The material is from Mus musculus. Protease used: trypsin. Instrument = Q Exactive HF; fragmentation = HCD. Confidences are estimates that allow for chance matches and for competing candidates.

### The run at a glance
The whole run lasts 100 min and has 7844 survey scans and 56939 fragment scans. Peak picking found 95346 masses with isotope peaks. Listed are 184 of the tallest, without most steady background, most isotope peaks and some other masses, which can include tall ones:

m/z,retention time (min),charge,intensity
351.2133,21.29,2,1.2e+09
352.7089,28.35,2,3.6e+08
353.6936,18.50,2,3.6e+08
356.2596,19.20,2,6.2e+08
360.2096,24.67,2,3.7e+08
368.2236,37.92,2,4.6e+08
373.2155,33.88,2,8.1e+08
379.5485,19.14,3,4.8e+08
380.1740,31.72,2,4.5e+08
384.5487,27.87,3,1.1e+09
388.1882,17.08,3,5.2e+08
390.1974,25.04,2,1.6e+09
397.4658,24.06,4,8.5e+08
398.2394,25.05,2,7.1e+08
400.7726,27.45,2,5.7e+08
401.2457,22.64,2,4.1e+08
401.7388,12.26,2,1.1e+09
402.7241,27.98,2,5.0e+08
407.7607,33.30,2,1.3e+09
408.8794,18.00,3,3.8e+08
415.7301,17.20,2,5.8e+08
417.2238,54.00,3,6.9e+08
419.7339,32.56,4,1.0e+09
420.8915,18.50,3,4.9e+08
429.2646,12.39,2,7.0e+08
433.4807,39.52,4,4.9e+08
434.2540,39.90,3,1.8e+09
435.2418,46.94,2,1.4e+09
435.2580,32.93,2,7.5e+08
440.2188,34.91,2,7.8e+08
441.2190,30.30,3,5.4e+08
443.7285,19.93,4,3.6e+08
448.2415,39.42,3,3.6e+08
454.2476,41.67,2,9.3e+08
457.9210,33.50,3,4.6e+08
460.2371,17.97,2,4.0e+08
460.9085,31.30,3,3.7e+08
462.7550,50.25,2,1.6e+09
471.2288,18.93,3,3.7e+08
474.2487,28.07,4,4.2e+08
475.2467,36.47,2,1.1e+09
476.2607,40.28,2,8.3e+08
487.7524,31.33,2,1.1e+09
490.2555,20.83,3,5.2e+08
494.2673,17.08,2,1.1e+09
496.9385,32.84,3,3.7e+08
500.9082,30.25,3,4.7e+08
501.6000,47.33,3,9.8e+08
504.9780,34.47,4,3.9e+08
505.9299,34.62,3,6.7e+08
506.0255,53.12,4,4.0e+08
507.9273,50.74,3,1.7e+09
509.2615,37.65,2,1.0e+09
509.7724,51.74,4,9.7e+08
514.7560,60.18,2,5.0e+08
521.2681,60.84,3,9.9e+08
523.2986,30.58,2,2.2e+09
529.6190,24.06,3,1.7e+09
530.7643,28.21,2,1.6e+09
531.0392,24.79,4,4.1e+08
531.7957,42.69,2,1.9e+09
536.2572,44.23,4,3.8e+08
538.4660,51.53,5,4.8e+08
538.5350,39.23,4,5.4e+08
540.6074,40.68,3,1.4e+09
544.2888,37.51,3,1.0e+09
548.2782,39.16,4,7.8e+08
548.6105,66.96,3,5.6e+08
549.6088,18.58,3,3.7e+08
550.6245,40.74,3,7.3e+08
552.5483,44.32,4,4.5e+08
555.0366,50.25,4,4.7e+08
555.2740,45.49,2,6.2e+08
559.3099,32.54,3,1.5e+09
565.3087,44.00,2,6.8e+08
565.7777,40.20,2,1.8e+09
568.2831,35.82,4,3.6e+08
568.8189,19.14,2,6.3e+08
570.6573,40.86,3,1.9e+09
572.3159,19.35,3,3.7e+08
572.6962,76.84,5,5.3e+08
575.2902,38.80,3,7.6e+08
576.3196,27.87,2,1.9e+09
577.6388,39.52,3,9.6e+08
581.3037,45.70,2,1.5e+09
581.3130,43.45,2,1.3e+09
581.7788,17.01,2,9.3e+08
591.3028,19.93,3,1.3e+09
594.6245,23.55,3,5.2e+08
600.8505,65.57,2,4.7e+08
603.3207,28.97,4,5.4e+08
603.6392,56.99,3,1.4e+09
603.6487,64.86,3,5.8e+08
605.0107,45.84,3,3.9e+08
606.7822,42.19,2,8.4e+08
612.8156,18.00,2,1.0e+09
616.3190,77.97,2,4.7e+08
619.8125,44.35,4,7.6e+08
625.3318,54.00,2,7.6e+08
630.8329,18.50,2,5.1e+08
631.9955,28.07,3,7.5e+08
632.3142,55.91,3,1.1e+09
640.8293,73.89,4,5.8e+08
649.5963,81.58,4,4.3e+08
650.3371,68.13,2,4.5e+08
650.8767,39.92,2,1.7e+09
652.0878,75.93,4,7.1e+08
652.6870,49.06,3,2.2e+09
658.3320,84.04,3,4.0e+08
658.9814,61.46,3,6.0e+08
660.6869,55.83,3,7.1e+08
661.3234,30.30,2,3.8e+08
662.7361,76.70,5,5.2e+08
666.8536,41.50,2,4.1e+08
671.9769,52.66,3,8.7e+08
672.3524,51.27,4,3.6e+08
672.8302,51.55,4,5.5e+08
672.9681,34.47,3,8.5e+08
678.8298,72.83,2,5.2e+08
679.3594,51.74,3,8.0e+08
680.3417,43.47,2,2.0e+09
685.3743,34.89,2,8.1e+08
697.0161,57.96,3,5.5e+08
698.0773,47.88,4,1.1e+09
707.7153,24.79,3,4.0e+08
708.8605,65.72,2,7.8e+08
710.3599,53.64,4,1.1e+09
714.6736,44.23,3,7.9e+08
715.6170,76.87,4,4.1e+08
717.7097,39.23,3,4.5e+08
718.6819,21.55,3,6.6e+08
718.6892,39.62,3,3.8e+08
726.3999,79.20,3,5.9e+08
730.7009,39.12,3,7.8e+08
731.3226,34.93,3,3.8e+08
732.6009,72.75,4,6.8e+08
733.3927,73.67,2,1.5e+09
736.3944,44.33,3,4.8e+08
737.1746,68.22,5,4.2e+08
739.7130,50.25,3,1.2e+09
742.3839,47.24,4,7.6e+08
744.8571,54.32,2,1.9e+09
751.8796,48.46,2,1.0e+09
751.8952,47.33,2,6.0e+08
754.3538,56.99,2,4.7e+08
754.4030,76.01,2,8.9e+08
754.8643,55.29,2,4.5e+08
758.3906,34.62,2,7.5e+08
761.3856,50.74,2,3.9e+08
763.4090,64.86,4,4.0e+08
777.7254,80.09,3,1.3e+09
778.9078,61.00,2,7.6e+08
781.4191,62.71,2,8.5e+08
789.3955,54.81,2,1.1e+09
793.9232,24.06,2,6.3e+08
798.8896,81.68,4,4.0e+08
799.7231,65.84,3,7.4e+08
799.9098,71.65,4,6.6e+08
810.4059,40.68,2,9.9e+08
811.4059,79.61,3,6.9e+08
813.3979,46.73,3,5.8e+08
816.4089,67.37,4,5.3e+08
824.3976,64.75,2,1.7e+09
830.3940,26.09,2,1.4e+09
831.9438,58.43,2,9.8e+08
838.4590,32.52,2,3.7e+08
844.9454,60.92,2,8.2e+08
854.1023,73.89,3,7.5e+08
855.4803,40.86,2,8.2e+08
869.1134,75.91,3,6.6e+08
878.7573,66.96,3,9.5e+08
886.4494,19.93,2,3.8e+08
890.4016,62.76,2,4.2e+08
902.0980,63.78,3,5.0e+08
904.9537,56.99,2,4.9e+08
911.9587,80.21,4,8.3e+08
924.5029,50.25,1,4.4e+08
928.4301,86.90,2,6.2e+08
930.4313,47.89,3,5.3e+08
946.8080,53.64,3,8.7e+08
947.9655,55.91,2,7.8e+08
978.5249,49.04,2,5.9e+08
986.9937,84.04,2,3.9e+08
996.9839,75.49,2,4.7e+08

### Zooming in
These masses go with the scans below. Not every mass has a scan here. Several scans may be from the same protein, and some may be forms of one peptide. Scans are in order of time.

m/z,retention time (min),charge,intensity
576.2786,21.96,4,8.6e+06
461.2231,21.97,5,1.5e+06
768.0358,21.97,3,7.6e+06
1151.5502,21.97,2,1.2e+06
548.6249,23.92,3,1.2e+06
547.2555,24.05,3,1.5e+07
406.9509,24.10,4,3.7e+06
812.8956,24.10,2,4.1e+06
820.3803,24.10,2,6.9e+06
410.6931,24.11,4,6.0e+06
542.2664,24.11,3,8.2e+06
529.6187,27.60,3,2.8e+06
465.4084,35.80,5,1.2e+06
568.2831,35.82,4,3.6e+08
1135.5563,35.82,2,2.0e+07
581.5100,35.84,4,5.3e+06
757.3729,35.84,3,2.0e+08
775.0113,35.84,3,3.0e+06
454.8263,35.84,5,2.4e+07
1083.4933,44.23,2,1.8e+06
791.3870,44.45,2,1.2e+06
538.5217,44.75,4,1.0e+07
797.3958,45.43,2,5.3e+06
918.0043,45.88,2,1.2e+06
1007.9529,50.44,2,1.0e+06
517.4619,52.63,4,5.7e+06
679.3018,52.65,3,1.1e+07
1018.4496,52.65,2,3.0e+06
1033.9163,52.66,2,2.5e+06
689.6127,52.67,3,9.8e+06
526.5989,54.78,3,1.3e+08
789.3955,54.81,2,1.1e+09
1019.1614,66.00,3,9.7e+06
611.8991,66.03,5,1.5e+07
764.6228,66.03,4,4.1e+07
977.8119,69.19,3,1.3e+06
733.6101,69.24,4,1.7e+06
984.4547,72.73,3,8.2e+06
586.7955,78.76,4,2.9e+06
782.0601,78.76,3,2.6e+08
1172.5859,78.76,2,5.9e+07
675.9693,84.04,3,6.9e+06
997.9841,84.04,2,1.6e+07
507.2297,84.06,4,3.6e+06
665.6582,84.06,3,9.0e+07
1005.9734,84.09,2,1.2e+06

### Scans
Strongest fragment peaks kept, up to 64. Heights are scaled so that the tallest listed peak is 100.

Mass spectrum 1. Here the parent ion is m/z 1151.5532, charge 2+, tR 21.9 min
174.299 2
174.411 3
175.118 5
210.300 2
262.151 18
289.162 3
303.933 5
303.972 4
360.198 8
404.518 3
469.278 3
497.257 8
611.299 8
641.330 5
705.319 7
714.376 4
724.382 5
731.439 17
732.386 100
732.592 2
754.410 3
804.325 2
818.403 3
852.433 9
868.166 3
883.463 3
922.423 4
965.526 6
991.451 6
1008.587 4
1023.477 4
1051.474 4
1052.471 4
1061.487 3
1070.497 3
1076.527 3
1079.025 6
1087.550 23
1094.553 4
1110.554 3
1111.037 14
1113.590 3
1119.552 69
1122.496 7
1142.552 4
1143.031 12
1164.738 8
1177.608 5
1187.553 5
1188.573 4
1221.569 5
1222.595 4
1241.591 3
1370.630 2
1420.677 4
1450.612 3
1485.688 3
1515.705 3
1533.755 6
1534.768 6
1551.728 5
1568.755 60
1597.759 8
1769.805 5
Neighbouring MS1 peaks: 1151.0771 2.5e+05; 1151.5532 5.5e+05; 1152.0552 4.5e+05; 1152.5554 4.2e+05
Ions assigned:
y1 +R	175.118
y2 +N	289.162
y3 +A	360.198
y4 +H	497.257
y5 +N	611.299
y6 +L	724.382
y7 +Q	852.433
y8 +I	965.526
y9 +E	1094.553
y10 +M[Oxidation]	1241.591
y11 +E	1370.630
y13 +LN	1597.759
y15 +GD	1769.805
b6	705.319
b7 +L	818.403
b9 +NE	1061.487
y10-CH4SO	1177.608
y12-CH4SO	1420.677
b7-CH4SO	754.410
precursor-H2O^2+	1142.552
precursor-NH3^2+	1143.031
Interpretation: KKM[Oxidation]EGDLNEM[Oxidation]EIQLNHANR
Confidence: confident

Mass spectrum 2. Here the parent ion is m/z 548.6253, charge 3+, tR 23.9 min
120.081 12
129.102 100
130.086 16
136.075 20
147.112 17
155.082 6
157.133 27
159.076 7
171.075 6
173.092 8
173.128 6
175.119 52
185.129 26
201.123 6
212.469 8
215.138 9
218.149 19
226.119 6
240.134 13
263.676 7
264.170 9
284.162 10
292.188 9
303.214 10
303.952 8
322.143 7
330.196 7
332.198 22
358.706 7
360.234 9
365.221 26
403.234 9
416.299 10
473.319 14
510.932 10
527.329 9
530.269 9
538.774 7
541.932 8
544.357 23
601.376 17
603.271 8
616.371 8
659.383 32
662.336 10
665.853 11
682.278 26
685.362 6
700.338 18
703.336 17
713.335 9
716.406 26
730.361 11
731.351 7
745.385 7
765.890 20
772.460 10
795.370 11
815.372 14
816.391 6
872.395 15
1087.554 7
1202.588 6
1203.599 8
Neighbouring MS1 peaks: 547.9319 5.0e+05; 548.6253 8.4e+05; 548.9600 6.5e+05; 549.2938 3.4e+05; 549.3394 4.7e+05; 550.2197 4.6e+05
Ions assigned:
y1 +R	175.119
y2 +K	303.214
y3 +L	416.299
y4 +Q	544.357
y5 +D	659.383
y5^2+	330.196
y6 +I	772.460
y10^2+	665.853
y11^2+ +E	730.361
y12^2+ +A	765.890
y12^3+	510.932
b2 +IA	185.129
b7	872.395
y4-NH3	527.329
y4-NH3^2+	264.170
a2	157.133
Interpretation: IAEK[Carbamidomethyl]DEEIDQLKR
Confidence: doubtful
Close rivals: IAEKDEE[Carbamidomethyl]IDQLKR (doubtful); IAEKDE[Carbamidomethyl]EIDQLKR (doubtful); IAEKD[Carbamidomethyl]EEIDQLKR (doubtful)

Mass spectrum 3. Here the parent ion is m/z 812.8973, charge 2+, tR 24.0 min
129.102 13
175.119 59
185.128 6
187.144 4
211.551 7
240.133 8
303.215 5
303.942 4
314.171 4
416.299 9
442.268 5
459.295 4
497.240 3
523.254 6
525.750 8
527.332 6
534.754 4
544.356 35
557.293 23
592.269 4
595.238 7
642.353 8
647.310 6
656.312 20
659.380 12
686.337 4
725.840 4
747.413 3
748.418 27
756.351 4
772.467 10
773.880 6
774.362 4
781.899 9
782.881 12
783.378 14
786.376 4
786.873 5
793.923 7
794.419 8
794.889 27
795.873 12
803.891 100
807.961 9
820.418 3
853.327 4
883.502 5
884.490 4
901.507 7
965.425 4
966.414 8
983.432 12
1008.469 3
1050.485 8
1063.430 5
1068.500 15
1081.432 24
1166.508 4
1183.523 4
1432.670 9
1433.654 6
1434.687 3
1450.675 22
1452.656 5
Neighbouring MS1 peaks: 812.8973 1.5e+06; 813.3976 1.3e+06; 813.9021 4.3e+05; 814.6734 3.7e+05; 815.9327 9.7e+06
Ions assigned:
y1 +R	175.119
y2 +K	303.215
y3 +L	416.299
y4 +Q	544.356
y5 +D	659.380
y6 +I	772.467
y8 +EE[Cation:Ca]	1068.500
y8^2+	534.754
y9 +D	1183.523
y9^2+	592.269
y10^2+ +K	656.312
y12^2+ +AE	756.351
b2 +IA	185.128
b3 +E	314.171
b4 +K	442.268
b5 +D	557.293
b6 +E	686.337
b7 +E[Cation:Ca]	853.327
b8 +I	966.414
b9 +D	1081.432
b12 +QLK	1450.675
b12^2+	725.840
y4-NH3	527.332
y5-NH3	642.353
y8-H2O	1050.485
y8-H2O^2+	525.750
y9-NH3	1166.508
y10-H2O^2+	647.310
b9-H2O	1063.430
b12-H2O	1432.670
b12-NH3	1433.654
precursor-H2O^2+	803.891
Interpretation: IAEKDEEIDQLKR with a calcium ion in place of two protons (+37.947 Da); the site is not settled
Confidence: fairly confident

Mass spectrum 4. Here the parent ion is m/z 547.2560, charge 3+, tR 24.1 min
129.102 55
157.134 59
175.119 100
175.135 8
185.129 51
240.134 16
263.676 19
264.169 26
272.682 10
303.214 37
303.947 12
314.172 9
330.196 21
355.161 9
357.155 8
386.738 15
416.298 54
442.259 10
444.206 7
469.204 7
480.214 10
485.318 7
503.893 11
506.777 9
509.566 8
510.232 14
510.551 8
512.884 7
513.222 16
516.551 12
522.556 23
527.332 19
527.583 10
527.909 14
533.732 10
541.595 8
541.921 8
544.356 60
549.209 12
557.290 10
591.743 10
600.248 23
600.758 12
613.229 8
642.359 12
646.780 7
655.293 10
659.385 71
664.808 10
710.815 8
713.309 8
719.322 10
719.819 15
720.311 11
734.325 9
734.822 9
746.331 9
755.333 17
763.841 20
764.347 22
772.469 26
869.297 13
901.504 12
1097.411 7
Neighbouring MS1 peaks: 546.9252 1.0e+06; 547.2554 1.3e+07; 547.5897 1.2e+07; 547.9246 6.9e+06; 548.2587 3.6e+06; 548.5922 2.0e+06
Relative to scan 3, this peptide measures about 14.97 Da heavier. Shared peaks include scan 3's b3, b5, y1, y2, y3, y4, y5 and y6. Moved by the same mass, divided by the ion's charge: scan 3's y12^2+ to 763.841.
Ions assigned:
y1 +R	175.119
y2 +K	303.214
y3 +L	416.298
y4 +Q	544.356
y4^2+	272.682
y5 +D	659.385
y5^2+	330.196
y6 +I	772.469
y6^2+	386.738
y7 +E	901.504
y12^2+	763.841
b2 +IA	185.129
b3 +E	314.172
b5 +KD	557.290
y4-NH3	527.332
y4-NH3^2+	264.169
y5-NH3	642.359
y11-H2O^2+	719.322
a2	157.134
AEKD internal	444.206
y11-H2O^2+ M+1	719.819
y12^2+ M+1	764.347
Interpretation: IAEKDEEIDQLKR plus an iron(III) ion in place of three protons (+52.911 Da), site not determined
Confidence: fairly confident

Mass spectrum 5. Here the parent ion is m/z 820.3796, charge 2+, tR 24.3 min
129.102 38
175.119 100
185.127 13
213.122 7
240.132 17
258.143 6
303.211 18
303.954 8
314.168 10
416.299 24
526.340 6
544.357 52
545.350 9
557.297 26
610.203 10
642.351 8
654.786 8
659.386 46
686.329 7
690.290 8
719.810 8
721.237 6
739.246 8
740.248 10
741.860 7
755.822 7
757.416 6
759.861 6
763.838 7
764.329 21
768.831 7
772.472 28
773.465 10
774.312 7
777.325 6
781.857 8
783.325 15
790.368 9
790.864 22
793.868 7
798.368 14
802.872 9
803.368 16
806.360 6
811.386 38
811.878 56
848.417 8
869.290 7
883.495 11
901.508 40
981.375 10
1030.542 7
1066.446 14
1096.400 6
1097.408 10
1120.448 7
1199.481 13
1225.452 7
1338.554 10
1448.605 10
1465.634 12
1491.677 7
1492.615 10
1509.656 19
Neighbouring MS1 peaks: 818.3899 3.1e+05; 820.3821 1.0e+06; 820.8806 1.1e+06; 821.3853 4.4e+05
Same neutral mass as scan 4, at another charge and at about the same time. A modification may sit on another residue here, which would move the fragments between the two sites. Shared peaks include that scan's y1, y2, y3, y4, y5, y6, y7 and y12^2+.
Ions assigned:
y1 +R	175.119
y2 +K	303.211
y3 +L	416.299
y4 +Q	544.357
y5 +D	659.386
y6 +I	772.472
y7 +E	901.508
y8 +E	1030.542
y12^2+	763.838
b2 +IA	185.127
b3 +E	314.168
b5 +KD[Cation:Fe]	610.203
b6 +E	739.246
b8 +EI	981.375
b9 +D	1096.400
b12 +QLK	1465.634
y5-NH3	642.351
y7-H2O	883.495
y10-H2O^2+	654.786
y11-NH3^2+	719.810
y12-NH3	1509.656
b6-H2O	721.237
b12-NH3	1448.605
EK-H2O internal	240.132
EK internal	258.143
Interpretation: IAEKDEEIDQLKR with an iron(III) ion in place of three protons (+52.911 Da) (unlocalised)
Confidence: fairly confident

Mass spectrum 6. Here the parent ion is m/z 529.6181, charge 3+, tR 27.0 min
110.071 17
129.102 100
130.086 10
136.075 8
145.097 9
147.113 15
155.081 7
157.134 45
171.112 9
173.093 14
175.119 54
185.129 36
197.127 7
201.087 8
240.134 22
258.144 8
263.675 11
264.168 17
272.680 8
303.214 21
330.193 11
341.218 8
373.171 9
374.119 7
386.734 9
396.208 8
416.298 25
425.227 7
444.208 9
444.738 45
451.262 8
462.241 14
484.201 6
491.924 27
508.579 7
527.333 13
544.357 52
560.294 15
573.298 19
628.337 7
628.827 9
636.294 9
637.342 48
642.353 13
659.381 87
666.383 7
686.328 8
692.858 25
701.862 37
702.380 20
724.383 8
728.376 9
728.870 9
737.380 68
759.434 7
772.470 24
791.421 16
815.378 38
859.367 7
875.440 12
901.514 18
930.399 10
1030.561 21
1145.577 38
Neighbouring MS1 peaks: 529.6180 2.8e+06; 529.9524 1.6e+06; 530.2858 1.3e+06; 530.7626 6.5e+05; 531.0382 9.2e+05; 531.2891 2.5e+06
Relative to scan 3, the neutral mass is about 37.95 Da lighter. Shared peaks include that scan's b2, b6, y1, y2, y3, y4, y5 and y6. Shifted by that mass, divided by the ion's charge: that scan's b7 to 815.378, y8 to 1030.561, y9 to 1145.577, y9^2+ to 573.298, y10^2+ to 637.342.
Ions assigned:
y1 +R	175.119
y2 +K	303.214
y3 +L	416.298
y4 +Q	544.357
y4^2+	272.680
y5 +D	659.381
y5^2+	330.193
y6 +I	772.470
y6^2+	386.734
y7 +E	901.514
y7^2+	451.262
y8 +E	1030.561
y9 +D	1145.577
y9^2+	573.298
y10^2+ +K	637.342
y10^3+	425.227
y11^2+ +E	701.862
y12^2+ +A	737.380
y12^3+	491.924
b2 +IA	185.129
b6	686.328
b7 +E	815.378
y4-NH3	527.333
y4-NH3^2+	264.168
y5-NH3	642.353
y10-H2O^2+	628.337
y10-NH3^2+	628.827
y11-H2O^2+	692.858
y12-H2O^2+	728.376
y12-NH3^2+	728.870
a2	157.134
AE-CO internal	173.093
AE internal	201.087
EK-H2O internal	240.134
EK internal	258.144
EKD internal	373.171
DEE internal	374.119
AEKD internal	444.208
Interpretation: IAEKDEEIDQLKR
Confidence: confident

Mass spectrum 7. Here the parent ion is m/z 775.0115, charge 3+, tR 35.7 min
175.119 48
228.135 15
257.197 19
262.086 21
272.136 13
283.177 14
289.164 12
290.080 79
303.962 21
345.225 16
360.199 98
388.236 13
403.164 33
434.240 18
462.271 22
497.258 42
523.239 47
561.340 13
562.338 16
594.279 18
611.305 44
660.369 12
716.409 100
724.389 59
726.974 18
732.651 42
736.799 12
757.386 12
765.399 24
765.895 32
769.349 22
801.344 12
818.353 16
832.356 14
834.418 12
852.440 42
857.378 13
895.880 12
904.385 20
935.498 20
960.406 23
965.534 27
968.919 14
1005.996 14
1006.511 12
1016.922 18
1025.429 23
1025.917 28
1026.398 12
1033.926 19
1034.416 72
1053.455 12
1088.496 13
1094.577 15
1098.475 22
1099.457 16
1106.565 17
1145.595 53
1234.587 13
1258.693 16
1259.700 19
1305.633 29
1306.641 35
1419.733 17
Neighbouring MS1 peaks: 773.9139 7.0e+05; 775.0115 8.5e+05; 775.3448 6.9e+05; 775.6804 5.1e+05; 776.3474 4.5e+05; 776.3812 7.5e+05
Relative to scan 1, the neutral mass is about 20.92 Da heavier. Recurring here: that scan's y2, y3, y4, y5, y6, y7, y8 and y9.
Ions assigned:
y1 +R	175.119
y2 +N	289.164
y3 +A	360.199
y4 +H	497.258
y5 +N	611.305
y6 +L	724.389
y7 +Q	852.440
y8 +I	965.534
y9 +E	1094.577
y17^2+	1033.926
b2 +KK	257.197
b3 +M	388.236
y2-NH3	272.136
y5-NH3	594.279
Interpretation: KKMEGDLNEMEIQLNHANR with an iron(III) ion in place of three protons (+52.911 Da) (unlocalised)
Confidence: fairly confident

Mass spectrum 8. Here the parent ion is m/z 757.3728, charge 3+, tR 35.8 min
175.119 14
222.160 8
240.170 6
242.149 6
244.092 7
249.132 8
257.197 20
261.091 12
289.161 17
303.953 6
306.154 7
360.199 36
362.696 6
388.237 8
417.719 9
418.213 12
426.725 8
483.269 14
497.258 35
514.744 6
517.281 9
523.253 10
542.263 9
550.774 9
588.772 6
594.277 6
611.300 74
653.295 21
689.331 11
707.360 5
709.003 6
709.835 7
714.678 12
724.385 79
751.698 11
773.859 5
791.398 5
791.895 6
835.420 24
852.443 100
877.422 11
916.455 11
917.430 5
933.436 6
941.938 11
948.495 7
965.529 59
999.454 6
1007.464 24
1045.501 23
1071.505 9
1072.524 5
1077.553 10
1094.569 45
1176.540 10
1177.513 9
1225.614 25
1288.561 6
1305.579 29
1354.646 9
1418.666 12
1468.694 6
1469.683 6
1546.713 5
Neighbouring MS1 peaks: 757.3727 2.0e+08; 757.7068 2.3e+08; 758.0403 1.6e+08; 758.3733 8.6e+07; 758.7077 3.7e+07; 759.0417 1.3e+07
Compared with scan 1, the neutral mass is about 32.00 Da lighter. Recurring here: scan 1's y2, y3, y4, y5, y6, y7, y8 and y9.
Ions assigned:
y1 +R	175.119
y2 +N	289.161
y3 +A	360.199
y4 +H	497.258
y4^2+	249.132
y5 +N	611.300
y5^2+	306.154
y6 +L	724.385
y6^2+	362.696
y7 +Q	852.443
y7^2+	426.725
y8 +I	965.529
y8^2+	483.269
y9 +E	1094.569
y10 +M	1225.614
y11 +E	1354.646
y12 +N	1468.694
y13^2+ +L	791.398
y15^2+ +GD	877.422
y16^2+ +E	941.938
y17^2+ +M	1007.464
y18^2+ +K	1071.505
y18^3+	714.678
b2 +KK	257.197
b3 +M	388.237
b4 +E	517.281
b6 +GD	689.331
b8 +LN	916.455
b9 +E	1045.501
b9^2+	523.253
b10 +M	1176.540
b10^2+	588.772
b11 +E	1305.579
b11^2+	653.295
b12 +I	1418.666
b12^2+	709.835
b13 +Q	1546.713
b13^2+	773.859
y5-NH3	594.277
y6-NH3	707.360
y7-NH3	835.420
y7-NH3^2+	418.213
y8-NH3	948.495
b2-NH3	240.170
b9-NH3^2+	514.744
b11-NH3	1288.561
precursor-NH3^3+	751.698
IQ internal	242.149
NE internal	244.092
ME internal	261.091
y13^2+ M+1	791.895
Interpretation: KKMEGDLNEMEIQLNHANR
Confidence: confident

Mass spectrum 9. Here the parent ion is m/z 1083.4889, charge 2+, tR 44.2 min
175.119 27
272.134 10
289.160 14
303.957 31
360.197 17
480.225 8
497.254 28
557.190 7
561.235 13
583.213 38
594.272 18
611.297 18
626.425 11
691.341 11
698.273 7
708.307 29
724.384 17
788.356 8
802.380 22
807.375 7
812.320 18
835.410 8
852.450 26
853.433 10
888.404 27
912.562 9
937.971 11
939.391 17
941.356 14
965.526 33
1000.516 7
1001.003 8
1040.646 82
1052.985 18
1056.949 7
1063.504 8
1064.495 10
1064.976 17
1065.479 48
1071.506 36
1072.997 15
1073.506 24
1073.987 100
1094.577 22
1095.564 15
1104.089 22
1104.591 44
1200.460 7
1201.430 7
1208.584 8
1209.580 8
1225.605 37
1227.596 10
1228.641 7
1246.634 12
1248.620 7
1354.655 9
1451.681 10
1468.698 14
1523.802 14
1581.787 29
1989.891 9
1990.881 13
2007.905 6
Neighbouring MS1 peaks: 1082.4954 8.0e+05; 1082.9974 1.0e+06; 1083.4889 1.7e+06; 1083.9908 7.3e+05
Relative to scan 8, the neutral mass is about 104.13 Da lighter. The peaks in common include that scan's y5, y6, y7, y8, y9, y10, y11 and y12. Shifted by that mass: scan 8's b8 to 812.320 (b7 here), b9 to 941.356 (b8 here), b11 to 1201.430 (b10 here).
Ions assigned:
y1 +R	175.119
y2 +N	289.160
y3 +A	360.197
y4 +H	497.254
y5 +N	611.297
y6 +L	724.384
y7 +Q	852.450
y8 +I	965.526
y9 +E	1094.577
y10 +M	1225.605
y11 +E	1354.655
y12 +N	1468.698
y13 +L	1581.787
b6	698.273
b7 +N	812.320
b8 +E	941.356
b10 +ME	1201.430
b16^2+	939.391
y2-NH3	272.134
y4-NH3	480.225
y5-NH3	594.272
y7-NH3	835.410
y10-NH3	1208.584
y12-NH3	1451.681
y10-NH3 M+1	1209.580
Interpretation: KMEGDLNEMEIQLNHANR plus an aluminium ion in place of three protons (+23.958 Da), site not determined
Confidence: fairly confident

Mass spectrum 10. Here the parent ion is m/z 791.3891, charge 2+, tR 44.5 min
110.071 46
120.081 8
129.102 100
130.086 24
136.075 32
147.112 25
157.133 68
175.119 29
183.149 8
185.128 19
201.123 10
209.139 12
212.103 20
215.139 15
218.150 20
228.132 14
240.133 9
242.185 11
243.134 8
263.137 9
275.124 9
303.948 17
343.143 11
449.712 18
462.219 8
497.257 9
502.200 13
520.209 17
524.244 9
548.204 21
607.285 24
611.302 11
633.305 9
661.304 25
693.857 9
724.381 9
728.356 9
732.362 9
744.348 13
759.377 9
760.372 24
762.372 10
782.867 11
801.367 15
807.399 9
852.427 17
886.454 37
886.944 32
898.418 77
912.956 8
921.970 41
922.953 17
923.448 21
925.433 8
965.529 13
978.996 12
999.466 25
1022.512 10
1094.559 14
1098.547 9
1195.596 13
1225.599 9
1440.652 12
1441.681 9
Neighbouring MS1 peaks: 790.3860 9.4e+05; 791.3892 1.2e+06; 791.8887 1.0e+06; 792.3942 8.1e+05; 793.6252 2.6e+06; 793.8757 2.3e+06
Compared with scan 8, this peptide measures about 688.33 Da lighter. Shared peaks include that scan's y1, y4, y5, y6, y7, y8, y9 and y10.
Ions assigned:
y1 +R	175.119
y4 +HAN	497.257
y5 +N	611.302
y6 +L	724.381
y7 +Q	852.427
y8 +I	965.529
y9 +E	1094.559
y10 +M	1225.599
b2 +LN	228.132
precursor-NH3^2+	782.867
imm(H)	110.071
Interpretation: LNEMEIQLNHANR
Confidence: confident

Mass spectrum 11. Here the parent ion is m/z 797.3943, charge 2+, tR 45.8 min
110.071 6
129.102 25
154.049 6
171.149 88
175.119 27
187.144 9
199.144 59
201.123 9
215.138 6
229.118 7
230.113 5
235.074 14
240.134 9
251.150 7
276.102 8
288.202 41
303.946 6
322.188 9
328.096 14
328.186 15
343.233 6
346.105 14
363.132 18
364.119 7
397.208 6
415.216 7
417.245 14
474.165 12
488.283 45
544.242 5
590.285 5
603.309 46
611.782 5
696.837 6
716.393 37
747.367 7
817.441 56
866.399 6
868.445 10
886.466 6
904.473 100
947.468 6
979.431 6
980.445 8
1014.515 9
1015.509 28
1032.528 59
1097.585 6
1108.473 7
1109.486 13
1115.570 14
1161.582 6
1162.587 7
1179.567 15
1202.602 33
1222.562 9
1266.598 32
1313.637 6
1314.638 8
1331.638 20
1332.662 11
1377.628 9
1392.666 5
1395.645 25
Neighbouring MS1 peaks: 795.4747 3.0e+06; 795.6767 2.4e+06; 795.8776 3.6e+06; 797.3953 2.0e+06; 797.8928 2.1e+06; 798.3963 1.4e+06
Ions assigned:
y1 +R	175.119
y2 +I	288.202
y3 +E	417.245
y4 +A	488.283
y5 +D	603.309
y6 +L	716.393
y7 +T	817.441
y8 +S	904.473
y9 +Q	1032.528
y10 +M[Oxidation]	1179.567
y10^2+	590.285
y11 +S	1266.598
y12 +E	1395.645
b2 +VV	199.144
b3 +E	328.186
b4 +S	415.216
y8-H2O	886.466
y9-H2O	1014.515
y9-NH3	1015.509
y10-CH4SO	1115.570
y11-CH4SO	1202.602
y12-CH4SO	1331.638
y12-H2O	1377.628
b4-H2O	397.208
b5-H2O	544.242
a2	171.149
TL-CO internal	187.144
VE-CO internal	201.123
TL internal	215.138
VE internal	229.118
SM[Oxidation] internal	235.074
M[Oxidation]Q internal	276.102
ESM[Oxidation]-H2O internal	346.105
SM[Oxidation]Q internal	363.132
ESM[Oxidation] internal	364.119
Interpretation: VVESM[Oxidation]QSTLDAEIR
Confidence: confident

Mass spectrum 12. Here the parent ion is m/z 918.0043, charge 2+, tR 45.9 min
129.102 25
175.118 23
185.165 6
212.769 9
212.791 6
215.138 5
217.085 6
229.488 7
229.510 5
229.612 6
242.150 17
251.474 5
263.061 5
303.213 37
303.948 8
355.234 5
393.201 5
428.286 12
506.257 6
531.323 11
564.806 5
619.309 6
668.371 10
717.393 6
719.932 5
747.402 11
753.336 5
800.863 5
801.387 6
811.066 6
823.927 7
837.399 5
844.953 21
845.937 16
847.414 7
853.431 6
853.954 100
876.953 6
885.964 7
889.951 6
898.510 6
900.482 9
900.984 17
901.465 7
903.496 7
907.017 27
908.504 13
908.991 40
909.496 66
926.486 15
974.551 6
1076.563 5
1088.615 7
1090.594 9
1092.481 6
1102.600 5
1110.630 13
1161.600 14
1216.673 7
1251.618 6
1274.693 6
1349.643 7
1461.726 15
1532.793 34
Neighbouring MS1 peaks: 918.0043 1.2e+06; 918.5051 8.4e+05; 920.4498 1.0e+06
Ions assigned:
y2 +RK	303.213
y4 +ID	531.323
y6 +SE	747.402
y8 +VK	974.551
y9 +Q	1102.600
y10 +N	1216.673
b2 +IQ	242.150
b3 +L	355.234
b4 +E[Cation:Na]	506.257
b9	1088.615
b13	1532.793
b14^2+ +R	844.953
y1-H2O	129.102
precursor-H2O^2+	908.991
precursor-NH3^2+	909.496
Interpretation: IQLELNQVKSEIDRK, carrying a sodium ion in place of a proton (+21.982 Da) at an undetermined site
Confidence: fairly confident

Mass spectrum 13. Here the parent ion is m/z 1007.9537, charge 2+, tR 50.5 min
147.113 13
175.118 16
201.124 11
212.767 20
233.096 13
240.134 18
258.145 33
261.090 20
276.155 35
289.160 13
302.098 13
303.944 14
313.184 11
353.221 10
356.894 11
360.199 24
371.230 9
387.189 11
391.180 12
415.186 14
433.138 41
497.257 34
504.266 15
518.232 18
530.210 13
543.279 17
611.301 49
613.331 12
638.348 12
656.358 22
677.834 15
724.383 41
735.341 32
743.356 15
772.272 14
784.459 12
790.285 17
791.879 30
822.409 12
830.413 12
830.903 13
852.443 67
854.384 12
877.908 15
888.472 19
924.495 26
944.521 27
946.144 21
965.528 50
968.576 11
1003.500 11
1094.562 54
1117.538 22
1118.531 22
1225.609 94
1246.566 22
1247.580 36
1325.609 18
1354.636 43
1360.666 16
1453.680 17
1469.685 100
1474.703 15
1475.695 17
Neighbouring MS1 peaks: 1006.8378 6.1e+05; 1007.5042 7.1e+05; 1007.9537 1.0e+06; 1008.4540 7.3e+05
Against scan 8, the neutral mass is about 255.20 Da lighter. Shared peaks include that scan's y4, y5, y6, y7, y8, y9, y10 and y11. Shifted by that mass: scan 8's b9 to 790.285 (b7 here).
Ions assigned:
y1 +R	175.118
y2 +N	289.160
y3 +A	360.199
y4 +H	497.257
y5 +N	611.301
y6 +L	724.383
y7 +Q	852.443
y8 +I	965.528
y9 +E	1094.562
y10 +M	1225.609
y11 +E	1354.636
y11^2+	677.834
y12 +N[Deamidated]	1469.685
y12^2+	735.341
y13^2+ +L	791.879
y15^2+ +GD	877.908
b2 +ME	261.090
b4 +GD	433.138
b7 +LN[Deamidated]E	790.285
b7-H2O	772.272
a2	233.096
EGD internal	302.098
Interpretation: MEGDLN[Deamidated]EMEIQLNHANR
Confidence: confident

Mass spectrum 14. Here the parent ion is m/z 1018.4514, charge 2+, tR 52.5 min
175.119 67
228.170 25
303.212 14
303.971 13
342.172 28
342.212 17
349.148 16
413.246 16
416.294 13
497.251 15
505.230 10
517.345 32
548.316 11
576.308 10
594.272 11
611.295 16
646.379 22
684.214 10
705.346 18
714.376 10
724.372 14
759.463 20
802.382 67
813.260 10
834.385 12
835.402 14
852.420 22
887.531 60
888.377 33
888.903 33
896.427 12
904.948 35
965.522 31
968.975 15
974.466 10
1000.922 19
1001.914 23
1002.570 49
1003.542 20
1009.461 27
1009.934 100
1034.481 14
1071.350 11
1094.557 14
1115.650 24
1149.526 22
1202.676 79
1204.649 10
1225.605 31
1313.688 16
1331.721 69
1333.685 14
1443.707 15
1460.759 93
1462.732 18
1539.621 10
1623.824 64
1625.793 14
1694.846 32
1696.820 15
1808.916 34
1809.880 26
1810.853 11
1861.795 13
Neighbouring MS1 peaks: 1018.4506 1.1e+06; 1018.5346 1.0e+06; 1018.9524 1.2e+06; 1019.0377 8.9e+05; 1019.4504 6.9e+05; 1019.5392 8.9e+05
Relative to scan 13, this peptide measures about 21.00 Da heavier. Shared peaks include that scan's y1, y4, y5, y6, y8, y9 and y10.
Ions assigned:
y1 +R	175.119
y4 +HAN	497.251
y5 +N	611.295
y6 +L	724.372
y8 +IQ	965.522
y9 +E	1094.557
y10 +M	1225.605
y14	1696.820
b9	1071.350
b13	1539.621
b16 +HAN	1861.795
y5-NH3	594.272
y7-NH3	835.402
precursor-H2O^2+	1009.461
precursor-NH3^2+	1009.934
Interpretation: MEGDLNEMEIQLNHANR and a sodium ion in place of a proton (+21.982 Da), position not fixed by the fragments
Confidence: fairly confident

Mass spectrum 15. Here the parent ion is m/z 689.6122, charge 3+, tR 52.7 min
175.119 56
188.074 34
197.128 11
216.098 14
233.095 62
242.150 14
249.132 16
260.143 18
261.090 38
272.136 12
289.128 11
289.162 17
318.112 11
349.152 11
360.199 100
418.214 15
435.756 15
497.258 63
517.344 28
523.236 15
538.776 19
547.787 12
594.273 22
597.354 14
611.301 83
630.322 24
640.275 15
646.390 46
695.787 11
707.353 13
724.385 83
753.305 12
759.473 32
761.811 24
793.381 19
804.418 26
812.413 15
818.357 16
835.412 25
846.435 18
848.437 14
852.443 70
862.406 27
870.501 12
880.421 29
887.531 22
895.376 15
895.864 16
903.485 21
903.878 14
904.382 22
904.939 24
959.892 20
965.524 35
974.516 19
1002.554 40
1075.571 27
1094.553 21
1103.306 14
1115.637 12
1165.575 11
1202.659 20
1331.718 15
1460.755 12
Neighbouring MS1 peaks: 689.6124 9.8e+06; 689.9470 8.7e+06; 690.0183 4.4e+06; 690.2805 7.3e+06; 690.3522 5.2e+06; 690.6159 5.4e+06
Relative to scan 7, this peptide measures about 256.20 Da lighter. Shared peaks include scan 7's y1, y2, y3, y4, y5, y6, y7 and y8.
Ions assigned:
y1 +R	175.119
y2 +N	289.162
y3 +A	360.199
y4 +H	497.258
y4^2+	249.132
y5 +N	611.301
y6 +L	724.385
y7 +Q	852.443
y8 +I	965.524
y9^2+ +E	547.787
y15^2+	903.878
b2 +ME	261.090
b3 +G	318.112
y2-NH3	272.136
y5-NH3	594.273
y6-NH3	707.353
y7-NH3	835.412
y7-NH3^2+	418.214
a2	233.095
IQ internal	242.150
y15^2+ M+1	904.382
Interpretation: MEGDLNEMEIQLNHANR + an iron(III) ion in place of three protons (+52.911 Da) (site open)
Confidence: fairly confident

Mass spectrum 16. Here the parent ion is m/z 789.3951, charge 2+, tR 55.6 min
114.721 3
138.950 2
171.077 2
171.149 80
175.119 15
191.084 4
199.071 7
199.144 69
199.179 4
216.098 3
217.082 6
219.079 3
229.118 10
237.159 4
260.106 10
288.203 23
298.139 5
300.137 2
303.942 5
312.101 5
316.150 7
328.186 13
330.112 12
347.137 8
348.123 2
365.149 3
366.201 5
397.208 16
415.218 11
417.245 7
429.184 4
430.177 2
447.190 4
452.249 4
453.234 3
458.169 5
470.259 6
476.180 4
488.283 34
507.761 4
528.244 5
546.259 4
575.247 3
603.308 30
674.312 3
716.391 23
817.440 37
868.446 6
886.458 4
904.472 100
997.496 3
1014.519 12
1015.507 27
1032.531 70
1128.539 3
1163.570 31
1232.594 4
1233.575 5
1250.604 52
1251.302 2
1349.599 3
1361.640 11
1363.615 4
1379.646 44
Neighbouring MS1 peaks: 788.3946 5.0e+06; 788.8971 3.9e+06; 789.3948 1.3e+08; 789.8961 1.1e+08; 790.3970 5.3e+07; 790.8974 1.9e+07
Against scan 11, the neutral mass is about 16.00 Da lighter. The peaks in common include that scan's y2, y3, y4, y5, y6, y7, y8 and y9. Shifted by that mass: scan 11's y10 to 1163.570, y11 to 1250.604, y12 to 1379.646.
Ions assigned:
y1 +R	175.119
y2 +I	288.203
y3 +E	417.245
y4 +A	488.283
y5 +D	603.308
y6 +L	716.391
y7 +T	817.440
y8 +S	904.472
y9 +Q	1032.531
y10 +M	1163.570
y11 +S	1250.604
y12 +E	1379.646
b2 +VV	199.144
b3 +E	328.186
b4 +S	415.218
b5 +M	546.259
b6 +Q	674.312
y8-H2O	886.458
y9-H2O	1014.519
y9-NH3	1015.507
y9-H2O^2+	507.761
y11-H2O	1232.594
y11-NH3	1233.575
y12-H2O	1361.640
b4-H2O	397.208
b5-H2O	528.244
a2	171.149
SM-CO internal	191.084
ES-H2O internal	199.071
QS internal	216.098
ES internal	217.082
SM internal	219.079
VE internal	229.118
MQ internal	260.106
VES-H2O internal	298.139
VES internal	316.150
ESM-H2O internal	330.112
SMQ internal	347.137
ESM internal	348.123
VESM internal	447.190
ESMQ internal	476.180
Interpretation: VVESMQSTLDAEIR
Confidence: confident

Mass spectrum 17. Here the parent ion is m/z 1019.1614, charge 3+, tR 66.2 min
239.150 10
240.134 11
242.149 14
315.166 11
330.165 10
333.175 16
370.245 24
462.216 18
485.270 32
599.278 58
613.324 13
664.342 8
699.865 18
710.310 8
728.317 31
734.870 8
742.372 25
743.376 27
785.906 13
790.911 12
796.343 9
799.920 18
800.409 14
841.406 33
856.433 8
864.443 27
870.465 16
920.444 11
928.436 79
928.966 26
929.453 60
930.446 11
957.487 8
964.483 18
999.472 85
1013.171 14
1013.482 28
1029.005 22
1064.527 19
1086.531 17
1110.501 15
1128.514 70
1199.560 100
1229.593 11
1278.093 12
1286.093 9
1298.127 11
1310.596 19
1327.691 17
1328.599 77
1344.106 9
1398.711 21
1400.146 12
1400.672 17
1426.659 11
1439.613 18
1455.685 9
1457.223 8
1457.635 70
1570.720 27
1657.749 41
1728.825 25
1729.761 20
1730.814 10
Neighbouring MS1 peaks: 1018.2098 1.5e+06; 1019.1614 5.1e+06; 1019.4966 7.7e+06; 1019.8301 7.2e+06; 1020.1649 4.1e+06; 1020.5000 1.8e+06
Ions assigned:
y3 +EGK	333.175
y4 +E	462.216
y5 +H	599.278
y6 +E	728.317
y7 +L	841.406
y8 +S	928.436
y9 +A	999.472
y10 +E	1128.514
y11 +A	1199.560
y12 +E	1328.599
y13 +E	1457.635
y14 +L	1570.720
y15 +S	1657.749
y23^2+	1286.093
y25^2+ +ID	1400.146
b3 +KQI	370.245
b4 +D	485.270
b5 +Q	613.324
b6 +E	742.372
b7 +K	870.465
b8 +S	957.487
b9 +E	1086.531
b11 +LQ	1327.691
b11^2+	664.342
b12 +A	1398.711
b12^2+	699.865
b13^2+ +S	743.376
b14^2+ +L	799.920
b15^2+ +E	864.443
b16^2+ +E	928.966
b17^2+ +A	964.483
b18^2+ +E	1029.005
b19^2+ +A	1064.527
b25^2+	1426.659
y3-H2O	315.166
y6-H2O	710.310
y10-H2O	1110.501
y12-H2O	1310.596
y13-H2O	1439.613
y26-NH3^2+	1455.685
b2-H2O	239.150
b2-NH3	240.134
b13-NH3^2+	734.870
b14-H2O^2+	790.911
b16-NH3^2+	920.444
precursor-H2O^3+	1013.171
precursor-NH3^3+	1013.482
QI internal	242.149
SEL internal	330.165
Interpretation: KQIDQEKSELQASLEEAEASLEHEEGK
Confidence: confident

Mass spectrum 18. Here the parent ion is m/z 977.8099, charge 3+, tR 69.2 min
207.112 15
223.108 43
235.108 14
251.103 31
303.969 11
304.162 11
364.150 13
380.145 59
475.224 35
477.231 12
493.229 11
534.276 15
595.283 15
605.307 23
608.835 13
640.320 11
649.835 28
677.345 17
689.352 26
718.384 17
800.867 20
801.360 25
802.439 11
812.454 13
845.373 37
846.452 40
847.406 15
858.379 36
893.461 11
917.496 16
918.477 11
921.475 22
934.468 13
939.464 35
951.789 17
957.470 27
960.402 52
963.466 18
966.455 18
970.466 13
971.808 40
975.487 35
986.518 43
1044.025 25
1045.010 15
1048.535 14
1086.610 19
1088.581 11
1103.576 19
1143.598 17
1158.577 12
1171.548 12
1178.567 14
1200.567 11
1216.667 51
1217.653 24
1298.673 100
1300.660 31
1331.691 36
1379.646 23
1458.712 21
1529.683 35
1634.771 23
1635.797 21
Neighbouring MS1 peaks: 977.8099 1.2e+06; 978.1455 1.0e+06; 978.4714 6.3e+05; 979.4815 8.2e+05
Ions assigned:
y2 +ER	304.162
y4 +MV	534.276
y5 +A	605.307
y6 +L	718.384
y7 +Q	846.452
y8 +E	975.487
y9 +K	1103.576
y10 +L	1216.667
y10^2+	608.835
y11 +D	1331.691
y17^2+	986.518
y18^2+ +D	1044.025
y24^3+	939.464
b5	595.283
b7 +LD[Cation:Na]	845.373
b8 +D	960.402
b14^2+	800.867
b15^2+ +D	858.379
y8-H2O	957.470
b17-NH3^2+	970.466
precursor-H2O^3+	971.808
Interpretation: DTQLHLDDALRGQDDLKEQLAMVER, carrying a sodium ion in place of a proton (+21.982 Da) at an undetermined site
Confidence: fairly confident

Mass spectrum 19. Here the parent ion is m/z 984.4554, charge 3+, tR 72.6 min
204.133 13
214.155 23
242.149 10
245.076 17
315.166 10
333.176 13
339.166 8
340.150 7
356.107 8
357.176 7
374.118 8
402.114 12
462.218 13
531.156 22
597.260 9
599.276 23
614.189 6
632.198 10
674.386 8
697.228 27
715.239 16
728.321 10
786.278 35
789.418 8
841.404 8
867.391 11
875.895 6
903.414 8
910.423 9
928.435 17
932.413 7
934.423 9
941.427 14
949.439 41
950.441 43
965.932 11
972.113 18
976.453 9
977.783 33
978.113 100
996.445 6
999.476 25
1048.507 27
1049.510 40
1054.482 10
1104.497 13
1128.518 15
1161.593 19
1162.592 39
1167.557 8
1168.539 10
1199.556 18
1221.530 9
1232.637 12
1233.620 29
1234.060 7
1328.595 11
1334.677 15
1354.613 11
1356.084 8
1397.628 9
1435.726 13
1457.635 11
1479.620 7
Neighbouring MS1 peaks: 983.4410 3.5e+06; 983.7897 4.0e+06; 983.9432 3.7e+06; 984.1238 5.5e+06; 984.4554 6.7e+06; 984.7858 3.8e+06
Compared with scan 17, this peptide measures about 104.12 Da lighter. The peaks in common include scan 17's y6, y7, y8, y9, y10, y11, y12 and y13. Moved by the same mass, divided by the ion's charge: that scan's y23^2+ to 1234.060 (y22^2+ here).
Ions assigned:
y2 +GK	204.133
y3 +E	333.176
y4 +E	462.218
y5 +H	599.276
y6 +E	728.321
y7 +L	841.404
y8 +S	928.435
y9 +A	999.476
y10 +E	1128.518
y11 +A	1199.556
y12 +E	1328.595
y13 +E	1457.635
y22^2+	1234.060
b2 +QI	242.149
b3 +D	357.176
y3-H2O	315.166
y8-H2O	910.423
y18-H2O^2+	976.453
b3-H2O	339.166
b3-NH3	340.150
b16-H2O^2+	903.414
a2	214.155
Interpretation: QIDQEKSELQASLEEAEASLEHEEGK and an aluminium ion in place of three protons (+23.958 Da), position not fixed by the fragments
Confidence: fairly confident

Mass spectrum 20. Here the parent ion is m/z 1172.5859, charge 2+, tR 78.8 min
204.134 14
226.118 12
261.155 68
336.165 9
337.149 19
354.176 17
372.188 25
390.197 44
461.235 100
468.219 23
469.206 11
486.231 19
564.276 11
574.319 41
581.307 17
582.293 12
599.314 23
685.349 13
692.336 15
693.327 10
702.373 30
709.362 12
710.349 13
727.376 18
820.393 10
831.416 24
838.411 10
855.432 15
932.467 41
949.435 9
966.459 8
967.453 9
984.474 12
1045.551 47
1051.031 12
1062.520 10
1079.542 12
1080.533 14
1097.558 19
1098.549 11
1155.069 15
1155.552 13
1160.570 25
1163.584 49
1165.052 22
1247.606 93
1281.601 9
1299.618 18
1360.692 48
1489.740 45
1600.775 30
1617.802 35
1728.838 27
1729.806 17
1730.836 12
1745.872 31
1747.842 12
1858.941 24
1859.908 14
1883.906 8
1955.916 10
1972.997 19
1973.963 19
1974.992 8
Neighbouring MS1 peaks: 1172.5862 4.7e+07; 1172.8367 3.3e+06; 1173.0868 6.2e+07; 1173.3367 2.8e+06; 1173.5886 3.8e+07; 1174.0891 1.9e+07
Ions assigned:
y2 +GK	204.134
y3 +G	261.155
y4 +E	390.197
y5 +A	461.235
y6 +I	574.319
y7 +Q	702.373
y8 +E	831.416
y9 +T	932.467
y10 +L	1045.551
y11 +D	1160.570
y12 +S	1247.606
y13 +I	1360.692
y14 +E	1489.740
y15 +Q	1617.802
y16 +Q	1745.872
y17 +L	1858.941
y18 +N	1972.997
y19^2+ +K	1051.031
b3 +ENK	372.188
b4 +N	486.231
b5 +L	599.314
b6 +Q	727.376
b7 +Q	855.432
b8 +E	984.474
b9 +I	1097.558
b11 +SD	1299.618
y7-NH3	685.349
y15-NH3	1600.775
y16-NH3	1728.838
b3-H2O	354.176
b4-H2O	468.219
b4-NH3	469.206
b5-H2O	581.307
b5-NH3	582.293
b6-H2O	709.362
b6-NH3	710.349
b7-NH3	838.411
b8-H2O	966.459
b8-NH3	967.453
b9-H2O	1079.542
b9-NH3	1080.533
b11-H2O	1281.601
precursor-H2O^2+	1163.584
Interpretation: ENKNLQQEISDLTEQIAEGGK
Confidence: confident

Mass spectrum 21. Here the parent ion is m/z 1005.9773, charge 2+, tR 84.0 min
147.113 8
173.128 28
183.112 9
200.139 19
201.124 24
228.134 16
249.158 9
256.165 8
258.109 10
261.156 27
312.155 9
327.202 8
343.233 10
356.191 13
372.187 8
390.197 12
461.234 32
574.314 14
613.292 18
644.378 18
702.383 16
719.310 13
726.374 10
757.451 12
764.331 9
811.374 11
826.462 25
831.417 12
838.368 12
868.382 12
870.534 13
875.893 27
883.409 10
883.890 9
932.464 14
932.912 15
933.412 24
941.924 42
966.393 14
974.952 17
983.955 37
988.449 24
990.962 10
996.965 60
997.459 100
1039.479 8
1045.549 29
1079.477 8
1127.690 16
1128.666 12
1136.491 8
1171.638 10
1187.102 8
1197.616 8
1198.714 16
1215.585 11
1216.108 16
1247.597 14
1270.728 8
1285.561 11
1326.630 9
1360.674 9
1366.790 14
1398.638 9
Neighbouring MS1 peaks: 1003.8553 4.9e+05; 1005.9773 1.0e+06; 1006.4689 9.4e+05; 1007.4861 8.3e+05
Compared with scan 20, this peptide measures about 333.22 Da lighter. Shared peaks include that scan's y3, y4, y5, y6, y7, y8, y9 and y10. Shifted by that mass: scan 20's b11 to 966.393 (b8 here).
Ions assigned:
y1 +K	147.113
y3 +GG	261.156
y4 +E	390.197
y5 +A	461.234
y6 +I	574.314
y7 +Q	702.383
y8 +E	831.417
y9 +T	932.464
y10 +L	1045.549
y12 +SD[Cation:K]	1285.561
y13 +I	1398.638
b2 +NL	228.134
b3 +Q	356.191
b5 +QE	613.292
b6 +I	726.374
b8 +SD[Cation:K]	966.393
b9 +L	1079.477
y4-H2O	372.187
y16-H2O^2+	883.409
y16-NH3^2+	883.890
a2	200.139
precursor-H2O^2+	996.965
precursor-NH3^2+	997.459
IS-CO internal	173.128
IS-H2O internal	183.112
IS internal	201.124
QE internal	258.109
Interpretation: NLQQEISDLTEQIAEGGK + a potassium ion in place of a proton (+37.956 Da) (site open)
Confidence: fairly confident

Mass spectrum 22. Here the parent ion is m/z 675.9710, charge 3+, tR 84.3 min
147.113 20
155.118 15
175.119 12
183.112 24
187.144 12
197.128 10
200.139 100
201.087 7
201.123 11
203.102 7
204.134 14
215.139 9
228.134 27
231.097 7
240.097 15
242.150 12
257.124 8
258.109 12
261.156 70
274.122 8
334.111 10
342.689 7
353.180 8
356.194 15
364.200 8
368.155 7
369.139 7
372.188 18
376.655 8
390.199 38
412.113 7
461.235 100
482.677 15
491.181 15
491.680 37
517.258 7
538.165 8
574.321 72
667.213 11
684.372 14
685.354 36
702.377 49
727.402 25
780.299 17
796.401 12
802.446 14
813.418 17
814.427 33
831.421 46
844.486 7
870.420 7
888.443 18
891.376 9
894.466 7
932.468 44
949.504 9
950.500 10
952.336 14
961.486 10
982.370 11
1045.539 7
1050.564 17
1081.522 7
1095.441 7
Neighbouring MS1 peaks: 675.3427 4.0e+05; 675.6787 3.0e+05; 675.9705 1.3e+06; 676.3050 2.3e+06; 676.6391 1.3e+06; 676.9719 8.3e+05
Compared with scan 21, the neutral mass is about 14.95 Da heavier. Shared peaks include scan 21's y1, y3, y4, y5, y6, y7, y8 and y9.
Ions assigned:
y1 +K	147.113
y2 +G	204.134
y3 +G	261.156
y4 +E	390.199
y5 +A	461.235
y6 +I	574.321
y7 +Q	702.377
y8 +E	831.421
y9 +T	932.468
b2 +NL	228.134
b3 +Q	356.194
y4-H2O	372.188
y7-H2O	684.372
y7-NH3	685.354
y7-H2O^2+	342.689
y16-NH3^2+	891.376
a2	200.139
IS-H2O internal	183.112
LT-CO internal	187.144
LT-H2O internal	197.128
AE internal	201.087
IS internal	201.123
TE-CO internal	203.102
LT internal	215.139
TE internal	231.097
EQ-H2O internal	240.097
LQ internal	242.150
QQ internal	257.124
EQ internal	258.109
Interpretation: NLQQEISDLTEQIAEGGK and an iron(III) ion in place of three protons (+52.911 Da), position not fixed by the fragments
Confidence: fairly confident

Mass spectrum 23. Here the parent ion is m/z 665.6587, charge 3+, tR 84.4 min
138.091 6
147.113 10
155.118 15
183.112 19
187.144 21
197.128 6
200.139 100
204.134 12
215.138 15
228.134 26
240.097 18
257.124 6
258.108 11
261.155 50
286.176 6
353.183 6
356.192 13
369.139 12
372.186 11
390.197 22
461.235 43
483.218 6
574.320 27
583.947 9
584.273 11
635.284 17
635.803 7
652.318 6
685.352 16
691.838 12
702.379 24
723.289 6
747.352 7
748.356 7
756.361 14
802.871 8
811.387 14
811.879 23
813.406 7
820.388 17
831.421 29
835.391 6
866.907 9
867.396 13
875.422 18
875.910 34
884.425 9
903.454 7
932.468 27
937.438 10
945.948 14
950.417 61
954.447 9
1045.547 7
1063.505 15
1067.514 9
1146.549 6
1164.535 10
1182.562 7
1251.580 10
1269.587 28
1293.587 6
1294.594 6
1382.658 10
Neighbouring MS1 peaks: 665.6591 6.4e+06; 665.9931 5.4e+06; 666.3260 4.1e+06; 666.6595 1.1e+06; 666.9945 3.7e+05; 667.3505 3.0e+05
Against scan 21, the neutral mass is about 15.99 Da lighter. Shared peaks include that scan's y3, y4, y5, y6, y7, y8, y9 and y10. Moved by the same mass: scan 21's b8 to 950.417, b9 to 1063.505, y12 to 1269.587, y13 to 1382.658.
Ions assigned:
y1 +K	147.113
y2 +G	204.134
y3 +G	261.155
y4 +E	390.197
y5 +A	461.235
y6 +I	574.320
y7 +Q	702.379
y8 +E	831.421
y9 +T	932.468
y10 +L	1045.547
y11 +D[Cation:Na]	1182.562
y12 +S	1269.587
y13 +I	1382.658
y13^2+	691.838
y14^2+ +E	756.361
y15^2+ +Q	820.388
y16^2+ +Q	884.425
b2 +NL	228.134
b3 +Q	356.192
b7	813.406
b8 +D[Cation:Na]	950.417
b9 +L	1063.505
b10 +T	1164.535
b11 +E	1293.587
y4-H2O	372.186
y7-NH3	685.352
y12-H2O	1251.580
y14-H2O^2+	747.352
y15-H2O^2+	811.387
y15-NH3^2+	811.879
y16-H2O^2+	875.422
y16-NH3^2+	875.910
b10-H2O	1146.549
a2	200.139
LT-CO internal	187.144
LT-H2O internal	197.128
LT internal	215.138
QE-H2O internal	240.097
QQ internal	257.124
QE internal	258.108
b11 M+1	1294.594
Interpretation: NLQQEISDLTEQIAEGGK, carrying a sodium ion in place of a proton (+21.982 Da) at an undetermined site
Confidence: fairly confident

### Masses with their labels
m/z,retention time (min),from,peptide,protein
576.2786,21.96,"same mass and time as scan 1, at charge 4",KKM[Oxidation]EGDLNEM[Oxidation]EIQLNHANR,Myh4 (or a close relative)
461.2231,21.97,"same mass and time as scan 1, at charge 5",KKM[Oxidation]EGDLNEM[Oxidation]EIQLNHANR,Myh4 (or a close relative)
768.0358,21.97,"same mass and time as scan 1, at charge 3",KKM[Oxidation]EGDLNEM[Oxidation]EIQLNHANR,Myh4 (or a close relative)
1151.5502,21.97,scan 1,KKM[Oxidation]EGDLNEM[Oxidation]EIQLNHANR,Myh4 (or a close relative)
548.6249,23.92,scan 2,IAEK[Carbamidomethyl]DEEIDQLKR (only a guess),"Myh4 (or a close relative), if the peptide is right"
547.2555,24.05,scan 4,"IAEKDEEIDQLKR plus an iron(III) ion in place of three protons (+52.911 Da), site not determined",Myh4 (or a close relative)
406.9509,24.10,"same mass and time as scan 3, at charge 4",IAEKDEEIDQLKR + a calcium ion in place of two protons (+37.947 Da) (site open),Myh4 (or a close relative)
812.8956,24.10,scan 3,"IAEKDEEIDQLKR plus a calcium ion in place of two protons (+37.947 Da), site not determined",Myh4 (or a close relative)
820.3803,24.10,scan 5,"IAEKDEEIDQLKR, carrying an iron(III) ion in place of three protons (+52.911 Da) at an undetermined site",Myh4 (or a close relative)
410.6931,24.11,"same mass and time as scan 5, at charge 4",IAEKDEEIDQLKR with an iron(III) ion in place of three protons (+52.911 Da) (unlocalised),Myh4 (or a close relative)
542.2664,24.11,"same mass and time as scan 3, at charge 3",IAEKDEEIDQLKR with a calcium ion in place of two protons (+37.947 Da) (unlocalised),Myh4 (or a close relative)
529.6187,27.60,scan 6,IAEKDEEIDQLKR,Myh4 (or a close relative)
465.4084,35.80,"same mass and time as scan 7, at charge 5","KKMEGDLNEMEIQLNHANR plus an iron(III) ion in place of three protons (+52.911 Da), site not determined",Myh4 (or a close relative)
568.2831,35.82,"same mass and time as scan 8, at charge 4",KKMEGDLNEMEIQLNHANR,Myh4 (or a close relative)
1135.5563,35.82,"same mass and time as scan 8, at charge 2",KKMEGDLNEMEIQLNHANR,Myh4 (or a close relative)
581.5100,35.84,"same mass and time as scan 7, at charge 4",KKMEGDLNEMEIQLNHANR + an iron(III) ion in place of three protons (+52.911 Da) (site open),Myh4 (or a close relative)
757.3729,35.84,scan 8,KKMEGDLNEMEIQLNHANR,Myh4 (or a close relative)
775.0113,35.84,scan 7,"KKMEGDLNEMEIQLNHANR and an iron(III) ion in place of three protons (+52.911 Da), position not fixed by the fragments",Myh4 (or a close relative)
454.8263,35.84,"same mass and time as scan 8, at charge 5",KKMEGDLNEMEIQLNHANR,Myh4 (or a close relative)
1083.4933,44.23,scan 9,KMEGDLNEMEIQLNHANR with an aluminium ion in place of three protons (+23.958 Da) (unlocalised),Myh4 (or a close relative)
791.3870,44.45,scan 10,LNEMEIQLNHANR,Myh4 (or a close relative)
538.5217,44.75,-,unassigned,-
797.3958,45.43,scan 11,VVESM[Oxidation]QSTLDAEIR,Myh4 (or a close relative)
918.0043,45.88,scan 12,"IQLELNQVKSEIDRK and a sodium ion in place of a proton (+21.982 Da), position not fixed by the fragments",Myh4 (or a close relative)
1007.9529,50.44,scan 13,MEGDLN[Deamidated]EMEIQLNHANR,Myh4 (or a close relative)
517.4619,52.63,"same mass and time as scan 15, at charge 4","MEGDLNEMEIQLNHANR, carrying an iron(III) ion in place of three protons (+52.911 Da) at an undetermined site",Myh4 (or a close relative)
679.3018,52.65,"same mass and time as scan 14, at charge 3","MEGDLNEMEIQLNHANR plus a sodium ion in place of a proton (+21.982 Da), site not determined",Myh4 (or a close relative)
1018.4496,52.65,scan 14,MEGDLNEMEIQLNHANR with a sodium ion in place of a proton (+21.982 Da); the site is not settled,Myh4 (or a close relative)
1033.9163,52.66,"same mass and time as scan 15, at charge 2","MEGDLNEMEIQLNHANR, carrying an iron(III) ion in place of three protons (+52.911 Da) at an undetermined site",Myh4 (or a close relative)
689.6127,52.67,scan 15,"MEGDLNEMEIQLNHANR, carrying an iron(III) ion in place of three protons (+52.911 Da) at an undetermined site",Myh4 (or a close relative)
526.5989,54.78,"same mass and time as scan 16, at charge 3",VVESMQSTLDAEIR,Myh4 (or a close relative)
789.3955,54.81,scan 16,VVESMQSTLDAEIR,Myh4 (or a close relative)
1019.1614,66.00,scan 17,KQIDQEKSELQASLEEAEASLEHEEGK,Myh4
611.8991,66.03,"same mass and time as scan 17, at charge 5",KQIDQEKSELQASLEEAEASLEHEEGK,Myh4
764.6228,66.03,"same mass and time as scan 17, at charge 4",KQIDQEKSELQASLEEAEASLEHEEGK,Myh4
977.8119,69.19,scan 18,"DTQLHLDDALRGQDDLKEQLAMVER, carrying a sodium ion in place of a proton (+21.982 Da) at an undetermined site",Myh4
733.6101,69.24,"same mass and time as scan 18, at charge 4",DTQLHLDDALRGQDDLKEQLAMVER with a sodium ion in place of a proton (+21.982 Da) (unlocalised),Myh4
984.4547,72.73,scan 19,QIDQEKSELQASLEEAEASLEHEEGK + an aluminium ion in place of three protons (+23.958 Da) (site open),Myh4
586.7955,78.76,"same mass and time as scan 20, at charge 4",ENKNLQQEISDLTEQIAEGGK,Myh4 (or a close relative)
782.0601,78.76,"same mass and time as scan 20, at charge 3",ENKNLQQEISDLTEQIAEGGK,Myh4 (or a close relative)
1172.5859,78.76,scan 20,ENKNLQQEISDLTEQIAEGGK,Myh4 (or a close relative)
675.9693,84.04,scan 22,"NLQQEISDLTEQIAEGGK plus an iron(III) ion in place of three protons (+52.911 Da), site not determined",Myh4 (or a close relative)
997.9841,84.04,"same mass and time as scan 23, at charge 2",NLQQEISDLTEQIAEGGK with a sodium ion in place of a proton (+21.982 Da); the site is not settled,Myh4 (or a close relative)
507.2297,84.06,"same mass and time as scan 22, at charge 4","NLQQEISDLTEQIAEGGK plus an iron(III) ion in place of three protons (+52.911 Da), site not determined",Myh4 (or a close relative)
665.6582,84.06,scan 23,"NLQQEISDLTEQIAEGGK plus a sodium ion in place of a proton (+21.982 Da), site not determined",Myh4 (or a close relative)
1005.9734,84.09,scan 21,"NLQQEISDLTEQIAEGGK, carrying a potassium ion in place of a proton (+37.956 Da) at an undetermined site",Myh4 (or a close relative)

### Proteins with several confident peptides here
- Scans 1, 3, 4, 5, 6, 7, 8, 9, 10, 11, 12, 13, 14, 15, 16, 17, 18, 19, 20, 21, 22 and 23: 12 peptides of Myosin-4 (Myh4, Q5SX39). These scans cover residues 1505-1525, 1535-1561, 1565-1592, 1597-1610, 1620-1638 and 1656-1680 of its 1939 residues. 9 of the peptides could also come from a close relative. Scan 2 may belong here too.